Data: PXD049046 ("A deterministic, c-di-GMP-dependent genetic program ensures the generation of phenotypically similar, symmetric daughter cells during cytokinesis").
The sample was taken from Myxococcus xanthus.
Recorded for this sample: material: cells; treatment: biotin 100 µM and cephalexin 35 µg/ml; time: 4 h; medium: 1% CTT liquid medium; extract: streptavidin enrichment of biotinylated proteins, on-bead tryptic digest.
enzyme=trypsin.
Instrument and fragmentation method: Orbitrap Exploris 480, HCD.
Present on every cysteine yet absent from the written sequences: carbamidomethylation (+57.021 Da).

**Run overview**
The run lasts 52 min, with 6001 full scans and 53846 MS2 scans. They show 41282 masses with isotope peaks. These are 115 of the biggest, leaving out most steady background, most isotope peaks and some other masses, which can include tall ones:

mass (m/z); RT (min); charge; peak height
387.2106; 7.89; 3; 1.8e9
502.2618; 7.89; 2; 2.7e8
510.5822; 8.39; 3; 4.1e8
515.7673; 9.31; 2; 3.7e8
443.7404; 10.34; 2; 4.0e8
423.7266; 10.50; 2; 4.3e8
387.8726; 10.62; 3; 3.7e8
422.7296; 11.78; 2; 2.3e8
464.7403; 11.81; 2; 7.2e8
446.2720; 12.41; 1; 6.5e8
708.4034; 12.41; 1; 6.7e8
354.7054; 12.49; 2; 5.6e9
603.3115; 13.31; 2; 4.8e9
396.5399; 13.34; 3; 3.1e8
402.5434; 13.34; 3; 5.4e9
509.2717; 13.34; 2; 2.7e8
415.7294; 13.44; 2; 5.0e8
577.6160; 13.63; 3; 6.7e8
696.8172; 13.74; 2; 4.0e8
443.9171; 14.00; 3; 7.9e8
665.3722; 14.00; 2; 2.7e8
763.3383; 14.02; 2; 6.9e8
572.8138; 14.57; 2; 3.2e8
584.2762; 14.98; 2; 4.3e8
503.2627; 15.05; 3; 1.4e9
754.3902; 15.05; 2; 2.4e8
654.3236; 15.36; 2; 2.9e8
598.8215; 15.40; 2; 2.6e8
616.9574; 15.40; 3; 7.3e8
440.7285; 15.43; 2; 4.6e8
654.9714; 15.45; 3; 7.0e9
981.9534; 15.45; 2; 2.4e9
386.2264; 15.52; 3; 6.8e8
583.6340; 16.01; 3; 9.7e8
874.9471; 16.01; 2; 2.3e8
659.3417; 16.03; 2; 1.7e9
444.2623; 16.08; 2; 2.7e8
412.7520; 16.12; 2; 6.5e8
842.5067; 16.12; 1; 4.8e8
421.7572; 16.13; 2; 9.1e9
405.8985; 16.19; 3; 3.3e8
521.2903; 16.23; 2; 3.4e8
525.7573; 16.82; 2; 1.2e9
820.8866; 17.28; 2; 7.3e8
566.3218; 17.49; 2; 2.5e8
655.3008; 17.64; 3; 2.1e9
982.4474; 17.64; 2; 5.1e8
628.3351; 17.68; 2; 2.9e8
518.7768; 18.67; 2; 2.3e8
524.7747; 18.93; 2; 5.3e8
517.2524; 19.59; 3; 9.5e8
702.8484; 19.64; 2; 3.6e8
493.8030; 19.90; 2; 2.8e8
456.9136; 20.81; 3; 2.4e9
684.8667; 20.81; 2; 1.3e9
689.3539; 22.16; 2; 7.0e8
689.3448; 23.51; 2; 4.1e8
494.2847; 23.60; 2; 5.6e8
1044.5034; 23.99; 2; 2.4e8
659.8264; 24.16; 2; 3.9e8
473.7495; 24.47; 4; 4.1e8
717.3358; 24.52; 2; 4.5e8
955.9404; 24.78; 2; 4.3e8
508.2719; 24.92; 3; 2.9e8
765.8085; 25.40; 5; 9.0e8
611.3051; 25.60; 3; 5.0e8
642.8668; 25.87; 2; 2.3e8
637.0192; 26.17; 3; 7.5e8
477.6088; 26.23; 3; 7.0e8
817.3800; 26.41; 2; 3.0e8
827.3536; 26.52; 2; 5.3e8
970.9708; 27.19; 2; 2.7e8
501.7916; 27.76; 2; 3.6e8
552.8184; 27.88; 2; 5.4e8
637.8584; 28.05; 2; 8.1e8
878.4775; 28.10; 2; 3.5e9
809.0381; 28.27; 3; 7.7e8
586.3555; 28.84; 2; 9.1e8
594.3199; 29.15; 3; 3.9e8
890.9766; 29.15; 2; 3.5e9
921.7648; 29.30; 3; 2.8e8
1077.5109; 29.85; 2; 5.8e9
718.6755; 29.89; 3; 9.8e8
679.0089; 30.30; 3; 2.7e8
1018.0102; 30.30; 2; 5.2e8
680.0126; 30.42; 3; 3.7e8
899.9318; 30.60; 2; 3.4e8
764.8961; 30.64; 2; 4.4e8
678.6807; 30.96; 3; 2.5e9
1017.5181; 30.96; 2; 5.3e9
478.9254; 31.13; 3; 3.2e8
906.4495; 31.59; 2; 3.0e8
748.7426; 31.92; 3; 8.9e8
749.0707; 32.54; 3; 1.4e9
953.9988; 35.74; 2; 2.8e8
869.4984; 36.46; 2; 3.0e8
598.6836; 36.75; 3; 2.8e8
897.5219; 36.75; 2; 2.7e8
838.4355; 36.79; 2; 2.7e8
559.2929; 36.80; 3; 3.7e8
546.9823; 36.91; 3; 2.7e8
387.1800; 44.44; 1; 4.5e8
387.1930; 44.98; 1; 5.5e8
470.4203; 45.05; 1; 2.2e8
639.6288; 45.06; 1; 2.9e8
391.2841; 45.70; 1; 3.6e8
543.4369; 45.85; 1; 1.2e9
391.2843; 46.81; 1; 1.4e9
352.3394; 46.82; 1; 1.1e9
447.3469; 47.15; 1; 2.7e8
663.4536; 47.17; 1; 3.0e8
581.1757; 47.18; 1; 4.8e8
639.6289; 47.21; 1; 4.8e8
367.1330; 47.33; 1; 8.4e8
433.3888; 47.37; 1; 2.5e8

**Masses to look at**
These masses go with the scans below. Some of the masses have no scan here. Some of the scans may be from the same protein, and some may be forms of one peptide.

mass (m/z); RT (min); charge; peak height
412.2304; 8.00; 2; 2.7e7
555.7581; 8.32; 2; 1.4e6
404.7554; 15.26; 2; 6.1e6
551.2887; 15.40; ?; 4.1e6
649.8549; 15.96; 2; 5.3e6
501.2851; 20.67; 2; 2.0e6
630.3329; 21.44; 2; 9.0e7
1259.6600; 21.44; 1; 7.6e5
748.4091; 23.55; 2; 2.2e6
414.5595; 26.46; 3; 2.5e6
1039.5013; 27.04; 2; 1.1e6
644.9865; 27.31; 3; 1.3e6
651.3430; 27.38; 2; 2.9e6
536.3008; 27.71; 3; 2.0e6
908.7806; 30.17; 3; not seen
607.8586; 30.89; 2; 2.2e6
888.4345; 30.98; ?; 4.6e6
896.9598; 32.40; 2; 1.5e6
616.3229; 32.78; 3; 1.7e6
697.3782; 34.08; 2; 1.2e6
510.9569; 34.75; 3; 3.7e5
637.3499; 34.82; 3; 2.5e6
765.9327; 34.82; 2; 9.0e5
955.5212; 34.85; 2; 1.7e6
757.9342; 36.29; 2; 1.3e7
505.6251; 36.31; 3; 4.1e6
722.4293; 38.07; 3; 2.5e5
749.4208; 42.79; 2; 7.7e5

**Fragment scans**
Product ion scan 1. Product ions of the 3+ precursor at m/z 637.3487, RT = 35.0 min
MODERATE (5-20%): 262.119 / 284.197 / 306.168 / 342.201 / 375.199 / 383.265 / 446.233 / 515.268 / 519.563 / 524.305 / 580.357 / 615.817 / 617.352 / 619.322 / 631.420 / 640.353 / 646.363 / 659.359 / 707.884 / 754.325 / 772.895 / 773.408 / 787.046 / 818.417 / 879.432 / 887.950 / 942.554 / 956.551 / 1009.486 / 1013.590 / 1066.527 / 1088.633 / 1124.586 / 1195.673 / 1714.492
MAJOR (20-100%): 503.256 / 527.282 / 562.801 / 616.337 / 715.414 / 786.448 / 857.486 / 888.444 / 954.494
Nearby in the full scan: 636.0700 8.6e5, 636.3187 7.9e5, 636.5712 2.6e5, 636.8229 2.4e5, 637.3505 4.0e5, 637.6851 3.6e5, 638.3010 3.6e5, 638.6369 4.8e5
Proposed sequence: LAVVGEDAAQVAAVLGAAER
Confidence in the match: confident, 99%
Annotation: 284.197: b3, 375.199: y3, 383.265: b4, 446.233: y4, 503.256: y5, 616.337: y6, 715.414: y7, 786.448: y8, 857.486: y9, 954.494: b10, 956.551: y10, 1124.586: b12

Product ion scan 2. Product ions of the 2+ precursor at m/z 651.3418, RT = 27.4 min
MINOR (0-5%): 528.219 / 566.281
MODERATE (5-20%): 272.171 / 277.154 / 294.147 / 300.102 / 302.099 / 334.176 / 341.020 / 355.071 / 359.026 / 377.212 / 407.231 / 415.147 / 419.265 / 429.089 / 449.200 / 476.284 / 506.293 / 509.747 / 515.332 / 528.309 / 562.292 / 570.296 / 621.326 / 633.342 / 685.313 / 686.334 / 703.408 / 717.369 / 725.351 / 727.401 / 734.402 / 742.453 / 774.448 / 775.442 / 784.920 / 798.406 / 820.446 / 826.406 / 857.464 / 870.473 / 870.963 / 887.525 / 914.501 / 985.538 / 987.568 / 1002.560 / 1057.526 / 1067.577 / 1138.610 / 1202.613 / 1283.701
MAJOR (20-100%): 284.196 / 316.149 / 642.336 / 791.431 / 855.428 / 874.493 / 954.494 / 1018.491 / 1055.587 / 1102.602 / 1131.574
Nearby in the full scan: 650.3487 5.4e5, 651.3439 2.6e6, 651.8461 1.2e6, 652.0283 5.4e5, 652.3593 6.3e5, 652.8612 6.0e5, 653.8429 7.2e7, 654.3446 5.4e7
Proposed sequence: [Acetyl]-ADADLANIVTTR
Confidence in the match: fairly confident, 90%
Annotation: 377.212: y3, 415.147: b4, 476.284: y4, 642.336: p-H2O++, 703.408: y6, 774.448: y7, 798.406: a8, 826.406: b8, 887.525: y8, 985.538: y9-NH3, 1002.560: y9, 1055.587: y10-H2O

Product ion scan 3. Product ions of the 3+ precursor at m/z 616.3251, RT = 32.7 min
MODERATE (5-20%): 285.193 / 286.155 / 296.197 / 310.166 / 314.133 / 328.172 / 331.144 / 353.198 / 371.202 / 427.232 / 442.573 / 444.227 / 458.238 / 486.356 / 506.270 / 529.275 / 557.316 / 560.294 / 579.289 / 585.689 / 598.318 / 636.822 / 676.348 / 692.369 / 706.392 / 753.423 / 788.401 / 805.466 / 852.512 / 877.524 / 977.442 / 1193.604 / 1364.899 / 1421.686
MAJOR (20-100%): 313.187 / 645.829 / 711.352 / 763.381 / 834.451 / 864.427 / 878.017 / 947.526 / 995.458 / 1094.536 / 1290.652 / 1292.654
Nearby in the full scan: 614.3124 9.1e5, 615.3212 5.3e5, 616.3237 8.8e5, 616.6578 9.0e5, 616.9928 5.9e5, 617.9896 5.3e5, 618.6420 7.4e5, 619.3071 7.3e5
Proposed sequence: IAGAIMPVVMTSFASHSK
Confidence in the match: confident, 99%
Annotation: 285.193: a4, 296.197: internal PVV, 313.187: b4, 328.172: internal MPV, 353.198: y3-H2O, 371.202: y3, 458.238: y4, 529.275: y5, 557.316: b6, 636.822: y12-H2O++, 645.829: y12++, 676.348: y6, 711.352: y13++, 753.423: b8, 763.381: y7, 852.512: b9, 864.427: y8, 977.442: y9-H2O, 995.458: y9, 1094.536: y10, 1193.604: y11, 1290.652: y12, 1421.686: y13

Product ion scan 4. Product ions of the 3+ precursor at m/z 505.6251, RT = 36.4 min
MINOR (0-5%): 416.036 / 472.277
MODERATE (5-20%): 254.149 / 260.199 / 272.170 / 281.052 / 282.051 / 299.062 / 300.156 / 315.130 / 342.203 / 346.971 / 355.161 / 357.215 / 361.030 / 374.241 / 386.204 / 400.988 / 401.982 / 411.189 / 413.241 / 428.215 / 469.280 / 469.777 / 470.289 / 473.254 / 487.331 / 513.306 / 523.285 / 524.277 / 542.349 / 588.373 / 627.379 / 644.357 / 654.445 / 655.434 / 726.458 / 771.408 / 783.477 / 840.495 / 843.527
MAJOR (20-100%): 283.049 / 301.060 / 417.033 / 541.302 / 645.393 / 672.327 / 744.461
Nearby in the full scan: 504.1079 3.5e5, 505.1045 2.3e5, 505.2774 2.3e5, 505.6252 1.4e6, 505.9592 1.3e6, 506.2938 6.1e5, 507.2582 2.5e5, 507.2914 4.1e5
Proposed sequence: QADLLMVVGTINLK
Confidence in the match: confident, 99%
Annotation: 260.199: y2, 300.156: internal ADL, 315.130: b3, 342.203: internal DLL, 357.215: y3-NH3, 374.241: y3, 386.204: internal GTIN, 411.189: b4-NH3, 413.241: internal ADLL, 428.215: b4, 470.289: y4-NH3, 487.331: y4, 513.306: a5, 523.285: b5-H2O, 524.277: b5-NH3, 541.302: b5, 588.373: y5, 627.379: y6-H2O, 645.393: y6, 726.458: y7-H2O, 744.461: y7, 771.408: b7, 843.527: y8

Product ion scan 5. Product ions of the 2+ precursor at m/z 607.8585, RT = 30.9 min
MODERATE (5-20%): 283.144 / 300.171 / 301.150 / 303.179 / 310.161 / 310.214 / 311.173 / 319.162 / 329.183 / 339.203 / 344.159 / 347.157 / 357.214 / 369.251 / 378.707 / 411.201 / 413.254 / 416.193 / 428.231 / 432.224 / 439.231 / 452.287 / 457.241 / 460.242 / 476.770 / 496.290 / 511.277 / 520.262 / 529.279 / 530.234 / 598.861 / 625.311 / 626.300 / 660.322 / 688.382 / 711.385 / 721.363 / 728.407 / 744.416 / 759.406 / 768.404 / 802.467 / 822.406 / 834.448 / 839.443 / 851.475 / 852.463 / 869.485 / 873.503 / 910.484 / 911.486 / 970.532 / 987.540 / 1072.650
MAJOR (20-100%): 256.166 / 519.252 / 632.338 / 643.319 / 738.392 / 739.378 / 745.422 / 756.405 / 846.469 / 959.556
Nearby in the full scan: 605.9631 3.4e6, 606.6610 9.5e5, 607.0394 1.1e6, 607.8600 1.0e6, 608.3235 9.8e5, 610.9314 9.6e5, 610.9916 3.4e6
Proposed sequence: AALLTLLSEQR
Confidence in the match: confident, 99%
Annotation: 256.166: b3, 303.179: y2, 369.251: b4, 432.224: y3, 452.287: b5-H2O, 519.252: y4, 598.861: p-H2O++, 632.338: y5, 745.422: y6, 846.469: y7, 959.556: y8, 1072.650: y9

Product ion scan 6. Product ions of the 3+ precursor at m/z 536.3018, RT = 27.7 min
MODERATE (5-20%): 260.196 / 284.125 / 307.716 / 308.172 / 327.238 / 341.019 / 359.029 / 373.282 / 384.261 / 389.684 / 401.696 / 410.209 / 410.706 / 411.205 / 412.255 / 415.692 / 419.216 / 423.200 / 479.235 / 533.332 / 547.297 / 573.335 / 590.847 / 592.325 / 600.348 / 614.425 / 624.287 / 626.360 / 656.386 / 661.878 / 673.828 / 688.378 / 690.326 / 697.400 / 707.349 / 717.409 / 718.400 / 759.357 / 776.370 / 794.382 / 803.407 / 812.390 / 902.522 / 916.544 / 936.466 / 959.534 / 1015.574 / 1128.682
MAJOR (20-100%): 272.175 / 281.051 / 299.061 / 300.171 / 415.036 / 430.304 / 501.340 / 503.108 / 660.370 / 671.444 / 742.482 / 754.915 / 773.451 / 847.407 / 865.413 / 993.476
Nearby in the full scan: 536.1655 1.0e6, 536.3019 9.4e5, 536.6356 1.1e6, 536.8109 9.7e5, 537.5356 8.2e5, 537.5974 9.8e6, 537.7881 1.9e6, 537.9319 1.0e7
Proposed sequence: GNIGHLDSAAGIAGLIK
Confidence in the match: confident, 99%
Annotation: 260.196: y2, 307.716: y6++, 308.172: internal IGH, 373.282: y3, 423.200: internal GHLD, 430.304: y4, 479.235: b5, 501.340: y5, 592.325: b6, 614.425: y6, 661.878: y14++, 671.444: y7, 690.326: b7-NH3, 707.349: b7, 742.482: y8, 776.370: b8-H2O, 794.382: b8, 847.407: b9-H2O, 865.413: b9, 936.466: b10, 993.476: b11, 1015.574: y11

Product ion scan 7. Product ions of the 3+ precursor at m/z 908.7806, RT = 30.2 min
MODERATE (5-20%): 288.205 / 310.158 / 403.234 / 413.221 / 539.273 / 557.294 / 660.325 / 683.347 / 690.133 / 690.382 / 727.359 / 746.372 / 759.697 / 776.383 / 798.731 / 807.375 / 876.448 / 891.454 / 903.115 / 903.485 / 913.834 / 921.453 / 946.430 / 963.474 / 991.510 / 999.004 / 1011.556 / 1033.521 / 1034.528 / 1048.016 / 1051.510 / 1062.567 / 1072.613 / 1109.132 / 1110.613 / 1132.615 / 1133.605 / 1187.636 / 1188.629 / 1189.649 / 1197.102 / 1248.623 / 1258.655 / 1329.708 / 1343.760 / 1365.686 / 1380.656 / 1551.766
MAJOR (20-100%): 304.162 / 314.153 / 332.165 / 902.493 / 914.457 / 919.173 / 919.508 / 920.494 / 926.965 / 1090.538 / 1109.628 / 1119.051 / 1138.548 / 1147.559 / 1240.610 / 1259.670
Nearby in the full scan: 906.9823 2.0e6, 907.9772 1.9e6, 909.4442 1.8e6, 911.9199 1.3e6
Proposed sequence: LMSVGGPTETSLWNISHPVVEADER
Confidence in the match: confident, 99%
Annotation: 304.162: y2, 314.153: b3-H2O, 332.165: b3, 413.221: b4-H2O, 683.347: y12++, 776.383: y13++, 876.448: y15++, 903.115: p-NH3+++, 914.457: y8, 926.965: y16++, 1033.521: y9-H2O, 1034.528: y9-H2O M+1, 1051.510: y9, 1090.538: y19++, 1119.051: y20++, 1138.548: y10, 1147.559: y21++, 1197.102: y22++, 1240.610: y23++, 1365.686: y12, 1551.766: y13
Further peaks fit a co-eluting peptide: AAETLAADGISAEVIDLR [z=2] - 288.205: y2, 403.234: y3, 557.294: b6, 902.493: y8, 1187.636: y11, 1329.708: y13

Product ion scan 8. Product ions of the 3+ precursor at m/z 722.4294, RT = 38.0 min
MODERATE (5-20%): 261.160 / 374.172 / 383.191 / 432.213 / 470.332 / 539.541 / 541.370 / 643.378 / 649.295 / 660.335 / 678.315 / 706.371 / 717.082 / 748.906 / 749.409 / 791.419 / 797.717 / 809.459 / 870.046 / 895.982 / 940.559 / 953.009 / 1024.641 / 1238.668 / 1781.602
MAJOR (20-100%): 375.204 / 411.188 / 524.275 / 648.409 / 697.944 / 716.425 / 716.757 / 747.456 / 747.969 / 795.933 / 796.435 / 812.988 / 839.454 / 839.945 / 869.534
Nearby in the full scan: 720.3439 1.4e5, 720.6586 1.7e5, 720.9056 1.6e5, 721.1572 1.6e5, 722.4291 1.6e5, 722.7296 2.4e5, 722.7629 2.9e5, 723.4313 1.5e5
Proposed sequence: QADLLMVVGTINLKQAPILK
Confidence in the match: fairly confident, 90%
Annotation: 411.188: b4-NH3, 470.332: y4, 524.275: b5-NH3, 541.370: y5, 648.409: y12++, 697.944: y13++, 716.425: p-H2O+++, 716.757: p-NH3+++, 812.988: y15++, 869.534: y16++, 1024.641: y9, 1238.668: b12-NH3

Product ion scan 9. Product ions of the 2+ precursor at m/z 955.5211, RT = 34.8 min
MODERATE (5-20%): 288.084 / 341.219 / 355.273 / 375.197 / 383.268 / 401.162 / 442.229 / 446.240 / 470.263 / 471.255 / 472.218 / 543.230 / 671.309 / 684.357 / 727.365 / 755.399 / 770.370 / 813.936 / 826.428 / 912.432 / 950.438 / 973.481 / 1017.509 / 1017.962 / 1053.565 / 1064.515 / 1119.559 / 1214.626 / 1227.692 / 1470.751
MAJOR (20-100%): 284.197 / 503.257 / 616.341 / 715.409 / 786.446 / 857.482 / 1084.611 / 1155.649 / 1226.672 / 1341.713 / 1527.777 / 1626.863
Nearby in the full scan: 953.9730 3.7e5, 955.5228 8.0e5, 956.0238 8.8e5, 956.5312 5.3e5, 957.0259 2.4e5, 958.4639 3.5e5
The same neutral mass as scan 1, in a different charge state and at about the same time. Shared peaks include that scan's b4, y3, y4, y5, y6, y7, y8 and y9.
Proposed sequence: LAVVGEDAAQVAAVLGAAER
Confidence in the match: confident, 99%
Annotation: 284.197: b3, 341.219: internal VAAV, 355.273: a4, 375.197: y3, 383.268: b4, 446.240: y4, 470.263: y10-NH3++, 503.257: y5, 616.341: y6, 684.357: b7, 715.409: y7, 727.365: y15-NH3++, 755.399: b8, 786.446: y8, 813.936: y17++, 826.428: b9, 857.482: y9, 1053.565: b11, 1084.611: y11, 1155.649: y12, 1226.672: y13, 1341.713: y14, 1470.751: y15, 1527.777: y16, 1626.863: y17

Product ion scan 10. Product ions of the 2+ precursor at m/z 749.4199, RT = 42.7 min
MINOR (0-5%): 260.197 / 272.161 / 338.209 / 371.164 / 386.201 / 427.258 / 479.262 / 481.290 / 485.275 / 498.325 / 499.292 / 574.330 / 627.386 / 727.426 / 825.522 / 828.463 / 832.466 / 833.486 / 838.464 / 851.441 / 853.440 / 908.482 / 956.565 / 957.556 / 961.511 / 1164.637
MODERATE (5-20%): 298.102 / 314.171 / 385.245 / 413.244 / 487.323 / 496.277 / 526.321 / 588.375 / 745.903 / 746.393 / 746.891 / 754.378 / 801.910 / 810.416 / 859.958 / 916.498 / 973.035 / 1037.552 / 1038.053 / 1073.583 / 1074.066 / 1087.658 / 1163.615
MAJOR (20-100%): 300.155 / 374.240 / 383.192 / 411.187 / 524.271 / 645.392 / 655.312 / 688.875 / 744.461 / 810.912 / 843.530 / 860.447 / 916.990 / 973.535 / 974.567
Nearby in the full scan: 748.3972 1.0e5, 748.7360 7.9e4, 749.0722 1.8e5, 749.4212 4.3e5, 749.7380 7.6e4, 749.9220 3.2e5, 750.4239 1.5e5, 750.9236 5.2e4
Against scan 4, this peptide measures about 17.03 Da lighter. Recurring here: scan 4's y2, y3, y4, y5, y6, y7 and y8. Shifted by that mass: scan 4's b3 to 298.102, b4 to 411.187, b5 to 524.271, b7 to 754.378.
Proposed sequence: [Gln->pyro-Glu]-QADLLMVVGTINLK
Confidence in the match: confident, 99%
Annotation: 260.197: y2, 272.161: internal GTI, 298.102: b3, 300.155: internal ADL, 374.240: y3, 383.192: a4, 386.201: internal GTIN, 411.187: b4, 487.323: y4, 496.277: a5, 524.271: b5, 588.375: y5, 627.386: y6-H2O, 645.392: y6, 655.312: b6, 727.426: y7-NH3, 744.461: y7, 754.378: b7, 825.522: y8-H2O, 843.530: y8, 853.440: b8, 956.565: y9-H2O, 974.567: y9, 1087.658: y10

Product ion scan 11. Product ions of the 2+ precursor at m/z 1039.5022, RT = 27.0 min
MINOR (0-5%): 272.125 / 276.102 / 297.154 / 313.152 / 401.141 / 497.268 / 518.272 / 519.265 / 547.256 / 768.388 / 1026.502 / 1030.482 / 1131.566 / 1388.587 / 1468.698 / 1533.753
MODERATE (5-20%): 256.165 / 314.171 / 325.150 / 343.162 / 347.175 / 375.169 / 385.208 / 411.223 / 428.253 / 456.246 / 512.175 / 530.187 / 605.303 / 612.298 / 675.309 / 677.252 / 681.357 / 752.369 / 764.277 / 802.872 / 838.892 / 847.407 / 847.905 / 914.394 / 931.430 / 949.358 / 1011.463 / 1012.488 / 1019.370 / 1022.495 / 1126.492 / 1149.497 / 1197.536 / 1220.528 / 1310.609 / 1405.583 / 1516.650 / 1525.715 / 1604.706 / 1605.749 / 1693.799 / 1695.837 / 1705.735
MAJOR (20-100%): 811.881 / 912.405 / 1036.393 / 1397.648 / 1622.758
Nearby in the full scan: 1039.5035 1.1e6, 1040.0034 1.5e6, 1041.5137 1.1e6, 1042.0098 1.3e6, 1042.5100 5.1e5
Proposed sequence: AALEAPGASLADVCFSANTGR
Confidence in the match: confident, 99%
Annotation: 256.165: b3, 297.154: internal APGA, 313.152: internal PGAS, 314.171: internal ALE, 385.208: b4, 411.223: internal LEAP, 428.253: a5, 456.246: b5, 497.268: internal PGASLA, 518.272: y5, 605.303: y6, 681.357: b8, 752.369: y7, 768.388: b9, 802.872: y16-H2O++, 811.881: y16++, 838.892: y17-NH3++, 847.407: y17++, 847.905: y17++ M+1, 912.405: y8, 1011.463: y9, 1030.482: p-H2O++, 1126.492: y10, 1197.536: y11, 1310.609: y12, 1397.648: y13, 1468.698: y14, 1525.715: y15, 1605.749: y16-NH3, 1622.758: y16, 1693.799: y17

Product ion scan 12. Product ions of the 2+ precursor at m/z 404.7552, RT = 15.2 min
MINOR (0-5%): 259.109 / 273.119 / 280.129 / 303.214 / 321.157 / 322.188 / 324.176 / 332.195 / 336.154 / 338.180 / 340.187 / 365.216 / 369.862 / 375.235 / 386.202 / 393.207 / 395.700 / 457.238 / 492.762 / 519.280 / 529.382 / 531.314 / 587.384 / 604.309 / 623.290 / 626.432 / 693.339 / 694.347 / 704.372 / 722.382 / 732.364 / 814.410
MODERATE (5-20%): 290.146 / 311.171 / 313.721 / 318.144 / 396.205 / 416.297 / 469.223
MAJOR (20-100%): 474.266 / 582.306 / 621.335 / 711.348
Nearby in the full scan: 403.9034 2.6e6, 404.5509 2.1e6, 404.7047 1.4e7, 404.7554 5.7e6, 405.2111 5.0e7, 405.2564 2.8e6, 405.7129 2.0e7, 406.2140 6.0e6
Proposed sequence: [Gln->pyro-Glu]-QAPILKR
Confidence in the match: fairly confident, 90%
Annotation: 280.129: b3, 303.214: y2, 313.721: y5++, 365.216: a4, 393.207: b4, 416.297: y3, 529.382: y4, 626.432: y5

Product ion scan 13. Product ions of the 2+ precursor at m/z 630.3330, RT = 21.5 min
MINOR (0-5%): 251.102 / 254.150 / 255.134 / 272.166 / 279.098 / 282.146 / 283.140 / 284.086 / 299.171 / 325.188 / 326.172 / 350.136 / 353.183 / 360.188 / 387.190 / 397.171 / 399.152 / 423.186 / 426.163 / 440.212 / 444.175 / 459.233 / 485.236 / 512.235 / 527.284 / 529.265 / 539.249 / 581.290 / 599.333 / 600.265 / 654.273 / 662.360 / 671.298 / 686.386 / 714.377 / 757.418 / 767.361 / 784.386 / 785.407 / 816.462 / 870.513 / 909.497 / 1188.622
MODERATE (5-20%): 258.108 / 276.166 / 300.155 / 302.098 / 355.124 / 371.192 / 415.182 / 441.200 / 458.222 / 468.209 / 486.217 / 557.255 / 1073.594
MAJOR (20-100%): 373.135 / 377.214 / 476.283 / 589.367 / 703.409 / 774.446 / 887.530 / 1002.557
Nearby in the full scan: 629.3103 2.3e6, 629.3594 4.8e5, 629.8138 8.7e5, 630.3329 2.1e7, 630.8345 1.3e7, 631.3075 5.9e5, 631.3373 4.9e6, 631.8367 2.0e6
Compared with scan 2, this peptide measures about 42.02 Da lighter. The peaks in common include scan 2's y3, y4, y6, y7, y8 and y9. Moved by the same mass: that scan's b4 to 373.135, b8 to 784.386.
Proposed sequence: ADADLANIVTTR
Confidence in the match: confident, 99%
Annotation: 258.108: b3, 276.166: y2, 299.171: internal LAN, 300.155: internal ADL, 302.098: internal DAD, 355.124: b4-H2O, 360.188: y3-NH3, 371.192: internal ADLA, 373.135: b4, 377.214: y3, 415.182: internal DADL, 458.222: a5, 468.209: b5-H2O, 476.283: y4, 486.217: b5, 529.265: a6, 539.249: b6-H2O, 557.255: b6, 589.367: y5, 654.273: b7-NH3, 671.298: b7, 686.386: y6-NH3, 703.409: y6, 757.418: y7-NH3, 767.361: b8-NH3, 774.446: y7, 784.386: b8, 887.530: y8, 1002.557: y9, 1073.594: y10, 1188.622: y11

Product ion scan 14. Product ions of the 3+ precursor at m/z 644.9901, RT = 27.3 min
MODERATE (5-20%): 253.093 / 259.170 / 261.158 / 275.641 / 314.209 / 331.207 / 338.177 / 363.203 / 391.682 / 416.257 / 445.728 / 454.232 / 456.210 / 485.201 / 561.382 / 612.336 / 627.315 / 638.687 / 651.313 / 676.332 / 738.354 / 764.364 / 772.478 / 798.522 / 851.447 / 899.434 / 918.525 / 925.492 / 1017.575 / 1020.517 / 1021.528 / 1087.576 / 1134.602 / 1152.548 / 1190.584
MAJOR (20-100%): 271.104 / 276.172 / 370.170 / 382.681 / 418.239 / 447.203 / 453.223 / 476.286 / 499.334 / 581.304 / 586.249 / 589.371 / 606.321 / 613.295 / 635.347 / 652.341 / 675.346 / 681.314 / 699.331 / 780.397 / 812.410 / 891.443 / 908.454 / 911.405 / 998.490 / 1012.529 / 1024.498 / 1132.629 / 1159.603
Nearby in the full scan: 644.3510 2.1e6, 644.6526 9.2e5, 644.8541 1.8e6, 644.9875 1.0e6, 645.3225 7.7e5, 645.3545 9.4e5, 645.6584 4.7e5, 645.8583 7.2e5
Proposed sequence: HAPFPMTEIQQAYSVGR as its M+1 isotope
Confidence in the match: confident, 99%
Annotation: 275.641: b5++, 331.207: y3, 382.681: b7-H2O++, 391.682: b7++, 418.239: y4, 445.728: y8-H2O++, 447.203: b8-H2O++, 453.223: b4, 456.210: b8++, 581.304: y5, 652.341: y6, 676.332: b12++, 681.314: b6, 780.397: y7, 908.454: y8, 911.405: b8, 1021.528: y9, 1024.498: b9, 1152.548: b10

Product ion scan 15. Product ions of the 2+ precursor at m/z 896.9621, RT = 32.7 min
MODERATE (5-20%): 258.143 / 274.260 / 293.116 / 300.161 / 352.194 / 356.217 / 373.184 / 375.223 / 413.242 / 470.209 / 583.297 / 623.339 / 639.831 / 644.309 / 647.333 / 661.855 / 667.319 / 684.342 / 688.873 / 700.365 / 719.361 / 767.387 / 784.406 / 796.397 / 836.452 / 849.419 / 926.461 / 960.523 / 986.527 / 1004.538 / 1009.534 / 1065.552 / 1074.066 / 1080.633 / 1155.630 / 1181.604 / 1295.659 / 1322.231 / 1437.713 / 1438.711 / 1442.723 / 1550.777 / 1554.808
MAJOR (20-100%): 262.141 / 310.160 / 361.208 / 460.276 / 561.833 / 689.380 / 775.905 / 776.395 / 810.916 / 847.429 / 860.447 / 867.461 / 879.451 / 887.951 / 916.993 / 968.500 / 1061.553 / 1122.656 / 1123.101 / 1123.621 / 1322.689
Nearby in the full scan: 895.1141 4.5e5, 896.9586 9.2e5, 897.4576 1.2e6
Proposed sequence: LELDK[Biotin]TPFYVVDK
Confidence in the match: fairly confident, 90%
Annotation: 262.141: y2, 356.217: b3, 361.208: y3, 460.276: y4, 623.339: y5, 661.855: y9++, 667.319: b9++, 684.342: internal LDK[Biotin]T, 719.361: y10++, 767.387: y11-NH3++, 775.905: y11++, 867.461: y7, 887.951: p-H2O++, 926.461: b6, 968.500: y8, 1322.689: y9, 1437.713: y10, 1438.711: y10 M+1, 1550.777: y11

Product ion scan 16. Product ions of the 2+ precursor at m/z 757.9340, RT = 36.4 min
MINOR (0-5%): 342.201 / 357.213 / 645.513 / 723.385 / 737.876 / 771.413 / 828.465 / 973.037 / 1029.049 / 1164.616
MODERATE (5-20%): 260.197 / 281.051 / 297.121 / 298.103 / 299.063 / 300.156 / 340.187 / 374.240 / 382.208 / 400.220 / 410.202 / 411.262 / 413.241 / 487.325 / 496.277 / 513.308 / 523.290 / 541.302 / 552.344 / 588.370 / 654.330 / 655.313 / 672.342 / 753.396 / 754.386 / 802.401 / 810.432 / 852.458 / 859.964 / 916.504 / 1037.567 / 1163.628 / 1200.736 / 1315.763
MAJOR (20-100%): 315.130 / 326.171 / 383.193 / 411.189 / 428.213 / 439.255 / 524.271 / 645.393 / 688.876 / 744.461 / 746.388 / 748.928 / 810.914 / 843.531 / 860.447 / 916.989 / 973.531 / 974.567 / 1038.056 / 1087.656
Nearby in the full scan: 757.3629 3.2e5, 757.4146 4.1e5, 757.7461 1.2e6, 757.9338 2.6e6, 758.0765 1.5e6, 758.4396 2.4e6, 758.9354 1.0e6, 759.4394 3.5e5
Same neutral mass as scan 4, in a different charge state and at about the same time. The peaks in common include scan 4's b7, y2, y3, y4, y5, y6, y7 and y8.
Proposed sequence: QADLLMVVGTINLK
Confidence in the match: confident, 99%
Annotation: 260.197: y2, 297.121: b3-H2O, 298.103: b3-NH3, 300.156: internal ADL, 315.130: b3, 342.201: internal DLL, 357.213: y3-NH3, 374.240: y3, 400.220: a4, 410.202: b4-H2O, 411.189: b4-NH3, 413.241: internal ADLL, 428.213: b4, 487.325: y4, 523.290: b5-H2O, 524.271: b5-NH3, 541.302: b5, 588.370: y5, 645.393: y6, 654.330: b6-H2O, 655.313: b6-NH3, 672.342: b6, 744.461: y7, 748.928: p-H2O++, 753.396: b7-H2O, 754.386: b7-NH3, 771.413: b7, 843.531: y8, 852.458: b8-H2O, 974.567: y9, 1087.656: y10, 1200.736: y11, 1315.763: y12

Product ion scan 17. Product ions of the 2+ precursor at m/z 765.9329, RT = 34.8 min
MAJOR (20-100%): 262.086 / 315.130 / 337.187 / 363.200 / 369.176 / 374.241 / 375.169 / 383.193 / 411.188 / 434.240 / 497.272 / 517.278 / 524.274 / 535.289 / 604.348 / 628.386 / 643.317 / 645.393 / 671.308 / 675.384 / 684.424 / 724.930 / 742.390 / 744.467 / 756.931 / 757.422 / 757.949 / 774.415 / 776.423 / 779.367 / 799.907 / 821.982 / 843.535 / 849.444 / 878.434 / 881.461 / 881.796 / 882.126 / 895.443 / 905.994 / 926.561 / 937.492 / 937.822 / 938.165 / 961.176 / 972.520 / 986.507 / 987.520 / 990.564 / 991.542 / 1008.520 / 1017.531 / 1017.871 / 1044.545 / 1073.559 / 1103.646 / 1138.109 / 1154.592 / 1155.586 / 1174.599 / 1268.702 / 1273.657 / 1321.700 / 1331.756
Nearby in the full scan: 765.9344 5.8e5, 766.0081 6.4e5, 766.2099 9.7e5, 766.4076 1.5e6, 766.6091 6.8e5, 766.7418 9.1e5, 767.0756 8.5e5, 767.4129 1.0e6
Relative to scan 4, the neutral mass is about 16.00 Da heavier. Shared peaks include scan 4's b3, y3, y6, y7 and y8.
Proposed sequence: QADLLM[Oxidation]VVGTINLK
Confidence in the match: confident, 99%
Annotation: 315.130: b3, 374.241: y3, 411.188: b4-NH3, 524.274: b5-NH3, 645.393: y6, 671.308: b6-NH3, 744.467: y7, 756.931: p-H2O++, 757.422: p-NH3++, 843.535: y8, 926.561: y9-CH4SO, 990.564: y9, 1044.545: b10, 1103.646: y10, 1331.756: y12
Further peaks fit a co-eluting peptide: VAAPPPAATPAAPAPAAEKPVEKPGHQVTSPFVGTFYR [z=5] - 604.348: b7, 643.317: y5, 675.384: b8, 742.390: y6, 986.507: y8, 1273.657: y11

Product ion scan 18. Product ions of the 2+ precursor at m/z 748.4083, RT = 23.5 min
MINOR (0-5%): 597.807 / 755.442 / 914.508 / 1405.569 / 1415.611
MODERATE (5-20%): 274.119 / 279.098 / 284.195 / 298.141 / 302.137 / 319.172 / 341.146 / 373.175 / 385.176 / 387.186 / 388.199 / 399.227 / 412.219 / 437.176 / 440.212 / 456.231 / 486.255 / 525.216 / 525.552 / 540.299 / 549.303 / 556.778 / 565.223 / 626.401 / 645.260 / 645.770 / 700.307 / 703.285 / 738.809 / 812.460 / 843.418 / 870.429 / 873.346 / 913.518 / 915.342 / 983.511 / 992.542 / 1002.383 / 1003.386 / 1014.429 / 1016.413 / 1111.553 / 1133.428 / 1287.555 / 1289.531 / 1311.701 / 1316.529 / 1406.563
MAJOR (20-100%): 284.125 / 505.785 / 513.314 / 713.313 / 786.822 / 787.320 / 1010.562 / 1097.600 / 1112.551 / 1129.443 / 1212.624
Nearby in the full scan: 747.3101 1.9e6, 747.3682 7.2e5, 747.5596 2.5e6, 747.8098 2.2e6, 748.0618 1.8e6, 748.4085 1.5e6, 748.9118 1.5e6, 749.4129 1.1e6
Proposed sequence: LAVDSPTGEIPGALR
Confidence in the match: confident, 99%
Annotation: 284.125: internal VDS-H2O, 284.195: b3, 302.137: internal VDS, 373.175: internal AVDS, 385.176: internal PTGE, 399.227: b4, 486.255: b5, 505.785: y10++, 513.314: y5, 540.299: y11-H2O++, 549.303: y11++, 597.807: y12-H2O++, 626.401: y6, 755.442: y7, 812.460: y8, 870.429: b9, 913.518: y9, 983.511: b10, 992.542: y10-H2O, 1010.562: y10, 1097.600: y11, 1212.624: y12, 1311.701: y13
Further peaks fit a co-eluting peptide: ICTHGDCAVDWVPADGVMECPCHGSR [z=4] - 319.172: y3, 456.231: y4, 713.313: y6, 873.346: y7, 915.342: b8, 1129.443: b10, 1133.428: y9

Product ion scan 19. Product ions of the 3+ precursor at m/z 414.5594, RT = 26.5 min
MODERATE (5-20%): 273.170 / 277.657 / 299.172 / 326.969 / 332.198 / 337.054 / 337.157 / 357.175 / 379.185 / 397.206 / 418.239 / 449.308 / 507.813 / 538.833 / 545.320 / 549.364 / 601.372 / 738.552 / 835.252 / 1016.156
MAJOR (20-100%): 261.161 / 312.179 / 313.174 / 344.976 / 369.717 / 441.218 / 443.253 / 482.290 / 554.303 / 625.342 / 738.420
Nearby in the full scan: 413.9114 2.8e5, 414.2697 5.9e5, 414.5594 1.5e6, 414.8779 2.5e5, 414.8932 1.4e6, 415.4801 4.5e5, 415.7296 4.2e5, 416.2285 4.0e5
Proposed sequence: DQLFLALEHR
Confidence in the match: confident, 99%
Annotation: 261.161: internal LF, 277.657: y4++, 312.179: y2, 313.174: y5++, 332.198: internal FLA, 357.175: b3, 369.717: y6++, 441.218: y3, 443.253: y7++, 554.303: y4, 625.342: y5, 738.420: y6

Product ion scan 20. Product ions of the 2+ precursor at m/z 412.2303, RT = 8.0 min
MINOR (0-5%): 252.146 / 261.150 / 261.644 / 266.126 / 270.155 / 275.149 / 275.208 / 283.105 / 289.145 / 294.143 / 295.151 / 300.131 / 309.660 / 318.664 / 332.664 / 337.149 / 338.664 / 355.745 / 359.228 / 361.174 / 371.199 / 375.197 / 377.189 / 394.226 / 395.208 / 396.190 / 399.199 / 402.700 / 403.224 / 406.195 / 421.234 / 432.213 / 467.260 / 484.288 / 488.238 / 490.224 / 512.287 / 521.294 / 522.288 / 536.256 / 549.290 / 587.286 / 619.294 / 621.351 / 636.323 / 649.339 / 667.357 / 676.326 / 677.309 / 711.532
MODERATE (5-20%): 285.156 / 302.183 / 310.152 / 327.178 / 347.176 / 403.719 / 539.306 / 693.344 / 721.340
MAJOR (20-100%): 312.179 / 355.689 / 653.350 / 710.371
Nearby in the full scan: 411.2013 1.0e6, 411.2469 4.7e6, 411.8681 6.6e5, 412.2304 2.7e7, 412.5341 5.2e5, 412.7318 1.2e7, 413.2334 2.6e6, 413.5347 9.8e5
Proposed sequence: IGNQVHR
Confidence in the match: confident, 99%
Annotation: 261.644: y4-NH3++, 270.155: y4++, 285.156: b3, 295.151: y2-NH3, 300.131: internal GNQ, 312.179: y2, 318.664: y5-NH3++, 327.178: y5++, 347.176: y6-NH3++, 355.689: y6++, 395.208: b4-H2O, 396.190: b4-NH3, 399.199: internal GNQV, 403.224: p-H2O++, 403.719: p-NH3++, 484.288: a5, 512.287: b5, 521.294: y4-H2O, 539.306: y4, 621.351: a6, 636.323: y5-NH3, 649.339: b6, 653.350: y5, 693.344: y6-NH3, 710.371: y6

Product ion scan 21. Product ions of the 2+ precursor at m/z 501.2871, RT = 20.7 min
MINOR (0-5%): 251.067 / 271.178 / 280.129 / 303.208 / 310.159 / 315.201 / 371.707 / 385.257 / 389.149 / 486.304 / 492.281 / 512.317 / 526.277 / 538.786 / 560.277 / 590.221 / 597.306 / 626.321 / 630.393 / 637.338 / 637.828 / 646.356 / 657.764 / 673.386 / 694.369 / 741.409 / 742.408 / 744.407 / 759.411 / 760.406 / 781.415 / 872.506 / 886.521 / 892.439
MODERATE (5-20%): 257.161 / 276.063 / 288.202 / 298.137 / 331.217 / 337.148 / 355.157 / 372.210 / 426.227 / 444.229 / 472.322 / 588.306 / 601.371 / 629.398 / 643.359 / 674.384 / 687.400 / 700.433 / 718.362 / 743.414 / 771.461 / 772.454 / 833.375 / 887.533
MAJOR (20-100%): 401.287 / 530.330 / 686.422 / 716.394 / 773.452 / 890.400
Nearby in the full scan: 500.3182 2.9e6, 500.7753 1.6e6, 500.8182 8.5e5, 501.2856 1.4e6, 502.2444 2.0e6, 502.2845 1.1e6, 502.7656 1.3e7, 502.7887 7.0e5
Proposed sequence: EVSGVELLR
Confidence in the match: confident, 99%
Annotation: 271.178: y2-NH3, 288.202: y2, 298.137: b3-H2O, 315.201: y5++, 355.157: b4-H2O, 401.287: y3, 492.281: p-H2O++, 512.317: y4-H2O, 530.330: y4, 629.398: y5, 686.422: y6, 773.452: y7

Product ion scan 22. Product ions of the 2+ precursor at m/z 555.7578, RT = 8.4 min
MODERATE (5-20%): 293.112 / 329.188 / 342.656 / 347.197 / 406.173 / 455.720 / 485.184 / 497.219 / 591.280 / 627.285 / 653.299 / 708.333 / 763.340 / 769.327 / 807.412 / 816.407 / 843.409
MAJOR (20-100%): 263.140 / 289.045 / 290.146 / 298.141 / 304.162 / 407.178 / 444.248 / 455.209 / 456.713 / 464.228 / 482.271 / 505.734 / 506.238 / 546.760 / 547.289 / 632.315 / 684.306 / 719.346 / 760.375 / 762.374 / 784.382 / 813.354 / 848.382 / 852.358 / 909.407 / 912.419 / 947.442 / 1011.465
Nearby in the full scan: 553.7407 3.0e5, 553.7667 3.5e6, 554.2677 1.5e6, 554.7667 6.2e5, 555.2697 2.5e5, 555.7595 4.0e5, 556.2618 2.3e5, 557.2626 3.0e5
Proposed sequence: VYEQM[Oxidation]AEPK
Confidence in the match: confident, 99%
Annotation: 263.140: b2, 298.141: internal AEP, 444.248: y4, 497.219: y8-H2O++, 546.760: p-H2O++, 591.280: y5, 719.346: y6, 784.382: y7-CH4SO, 848.382: y7, 1011.465: y8
Further peaks fit a co-eluting peptide: VVVEGHADER [z=2] - 304.162: y2, 627.285: y5, 684.306: y6, 813.354: y7, 912.419: y8

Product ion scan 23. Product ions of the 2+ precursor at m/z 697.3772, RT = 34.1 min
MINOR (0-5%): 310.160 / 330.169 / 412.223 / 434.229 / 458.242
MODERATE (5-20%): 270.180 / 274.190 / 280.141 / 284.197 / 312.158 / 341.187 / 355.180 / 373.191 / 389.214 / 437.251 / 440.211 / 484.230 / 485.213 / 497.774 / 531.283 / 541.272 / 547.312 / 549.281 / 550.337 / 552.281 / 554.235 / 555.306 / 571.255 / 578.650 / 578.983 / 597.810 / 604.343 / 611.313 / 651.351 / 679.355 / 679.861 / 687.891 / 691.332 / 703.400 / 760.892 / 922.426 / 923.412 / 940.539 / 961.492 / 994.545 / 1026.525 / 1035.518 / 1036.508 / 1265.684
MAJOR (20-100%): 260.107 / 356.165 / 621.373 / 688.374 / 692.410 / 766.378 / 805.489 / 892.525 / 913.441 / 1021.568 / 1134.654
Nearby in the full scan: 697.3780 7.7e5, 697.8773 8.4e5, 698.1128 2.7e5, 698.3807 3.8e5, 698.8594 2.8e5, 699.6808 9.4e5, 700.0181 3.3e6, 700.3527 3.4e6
Proposed sequence: QMLESLAALYVR
Confidence in the match: confident, 99%
Annotation: 260.107: b2, 274.190: y2, 312.158: internal LES-H2O, 330.169: internal LES, 355.180: b3-H2O, 356.165: b3-NH3, 373.191: b3, 437.251: y3, 550.337: y4, 571.255: b5-H2O, 604.343: y5-NH3, 621.373: y5, 688.374: p-H2O++, 692.410: y6, 805.489: y7, 892.525: y8, 1021.568: y9, 1134.654: y10, 1265.684: y11
Further peaks fit a co-eluting peptide: AAHAAGLTHHNIKPENVLFDVYGNAK [z=4] - 280.141: b3, 389.214: y4, 552.281: y5, 651.351: y6, 766.378: y7, 913.441: y8, 1026.525: y9

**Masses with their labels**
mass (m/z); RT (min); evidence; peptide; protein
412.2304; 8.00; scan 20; IGNQVHR; nuoB
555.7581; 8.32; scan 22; VYEQM[Oxidation]AEPK; nuoB
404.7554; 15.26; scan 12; [Gln->pyro-Glu]-QAPILKR; nuoB
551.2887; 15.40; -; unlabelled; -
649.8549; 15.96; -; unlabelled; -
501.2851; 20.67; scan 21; EVSGVELLR; Non-ribosomal peptide synthase/polyketide synthase (Q1D4E9)
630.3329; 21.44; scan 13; ADADLANIVTTR; nuoB
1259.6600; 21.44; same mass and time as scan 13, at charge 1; ADADLANIVTTR; nuoB
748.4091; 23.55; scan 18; LAVDSPTGEIPGALR; Non-ribosomal peptide synthase/polyketide synthase (Q1D4E9)
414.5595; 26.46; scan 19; DQLFLALEHR; Non-ribosomal peptide synthase/polyketide synthase (Q1D4E9)
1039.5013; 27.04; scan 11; AALEAPGASLADVCFSANTGR; Non-ribosomal peptide synthase/polyketide synthase (Q1D4E9)
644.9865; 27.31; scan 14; HAPFPMTEIQQAYSVGR as its M+1 isotope; Non-ribosomal peptide synthase/polyketide synthase (Q1D4E9)
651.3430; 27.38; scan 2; [Acetyl]-ADADLANIVTTR; nuoB
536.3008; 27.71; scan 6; GNIGHLDSAAGIAGLIK; Non-ribosomal peptide synthase/polyketide synthase (Q1D4E9)
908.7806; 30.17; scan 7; LMSVGGPTETSLWNISHPVVEADER; Non-ribosomal peptide synthase/polyketide synthase (Q1D4E9)
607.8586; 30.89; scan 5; AALLTLLSEQR; Non-ribosomal peptide synthase/polyketide synthase (Q1D4E9)
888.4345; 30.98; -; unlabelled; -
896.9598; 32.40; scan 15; LELDK[Biotin]TPFYVVDK; Non-ribosomal peptide synthase/polyketide synthase (Q1D4E9)
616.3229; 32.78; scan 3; IAGAIMPVVMTSFASHSK; Non-ribosomal peptide synthase/polyketide synthase (Q1D4E9)
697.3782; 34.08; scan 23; QMLESLAALYVR; Non-ribosomal peptide synthase/polyketide synthase (Q1D4E9)
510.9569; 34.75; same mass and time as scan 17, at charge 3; QADLLM[Oxidation]VVGTINLK; nuoB
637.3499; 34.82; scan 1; LAVVGEDAAQVAAVLGAAER; Non-ribosomal peptide synthase/polyketide synthase (Q1D4E9)
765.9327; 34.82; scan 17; QADLLM[Oxidation]VVGTINLK; nuoB
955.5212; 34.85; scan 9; LAVVGEDAAQVAAVLGAAER; Non-ribosomal peptide synthase/polyketide synthase (Q1D4E9)
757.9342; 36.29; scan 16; QADLLMVVGTINLK; nuoB
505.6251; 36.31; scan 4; QADLLMVVGTINLK; nuoB
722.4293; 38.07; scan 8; QADLLMVVGTINLKQAPILK; nuoB
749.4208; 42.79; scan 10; [Gln->pyro-Glu]-QADLLMVVGTINLK; nuoB

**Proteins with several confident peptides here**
- Scans 1, 3, 5, 6, 7, 9, 11, 14, 15, 18, 19, 21 and 23: 12 peptides of Non-ribosomal peptide synthase/polyketide synthase (MXAN_4299, Q1D4E9). These scans cover residues 24-38, 46-56, 74-90, 387-405, 414-431, 825-849, 1491-1507, 1530-1542, 1613-1633, 1640-1659 and 1982-1993 of its 2973 residues.
- Scans 2, 4, 8, 10, 12, 13, 16, 17, 20 and 22: 6 peptides of NADH-quinone oxidoreductase subunit B (nuoB, Q1D8S3). These scans cover residues 2-13, 75-104 and 159-165 of its 187 residues.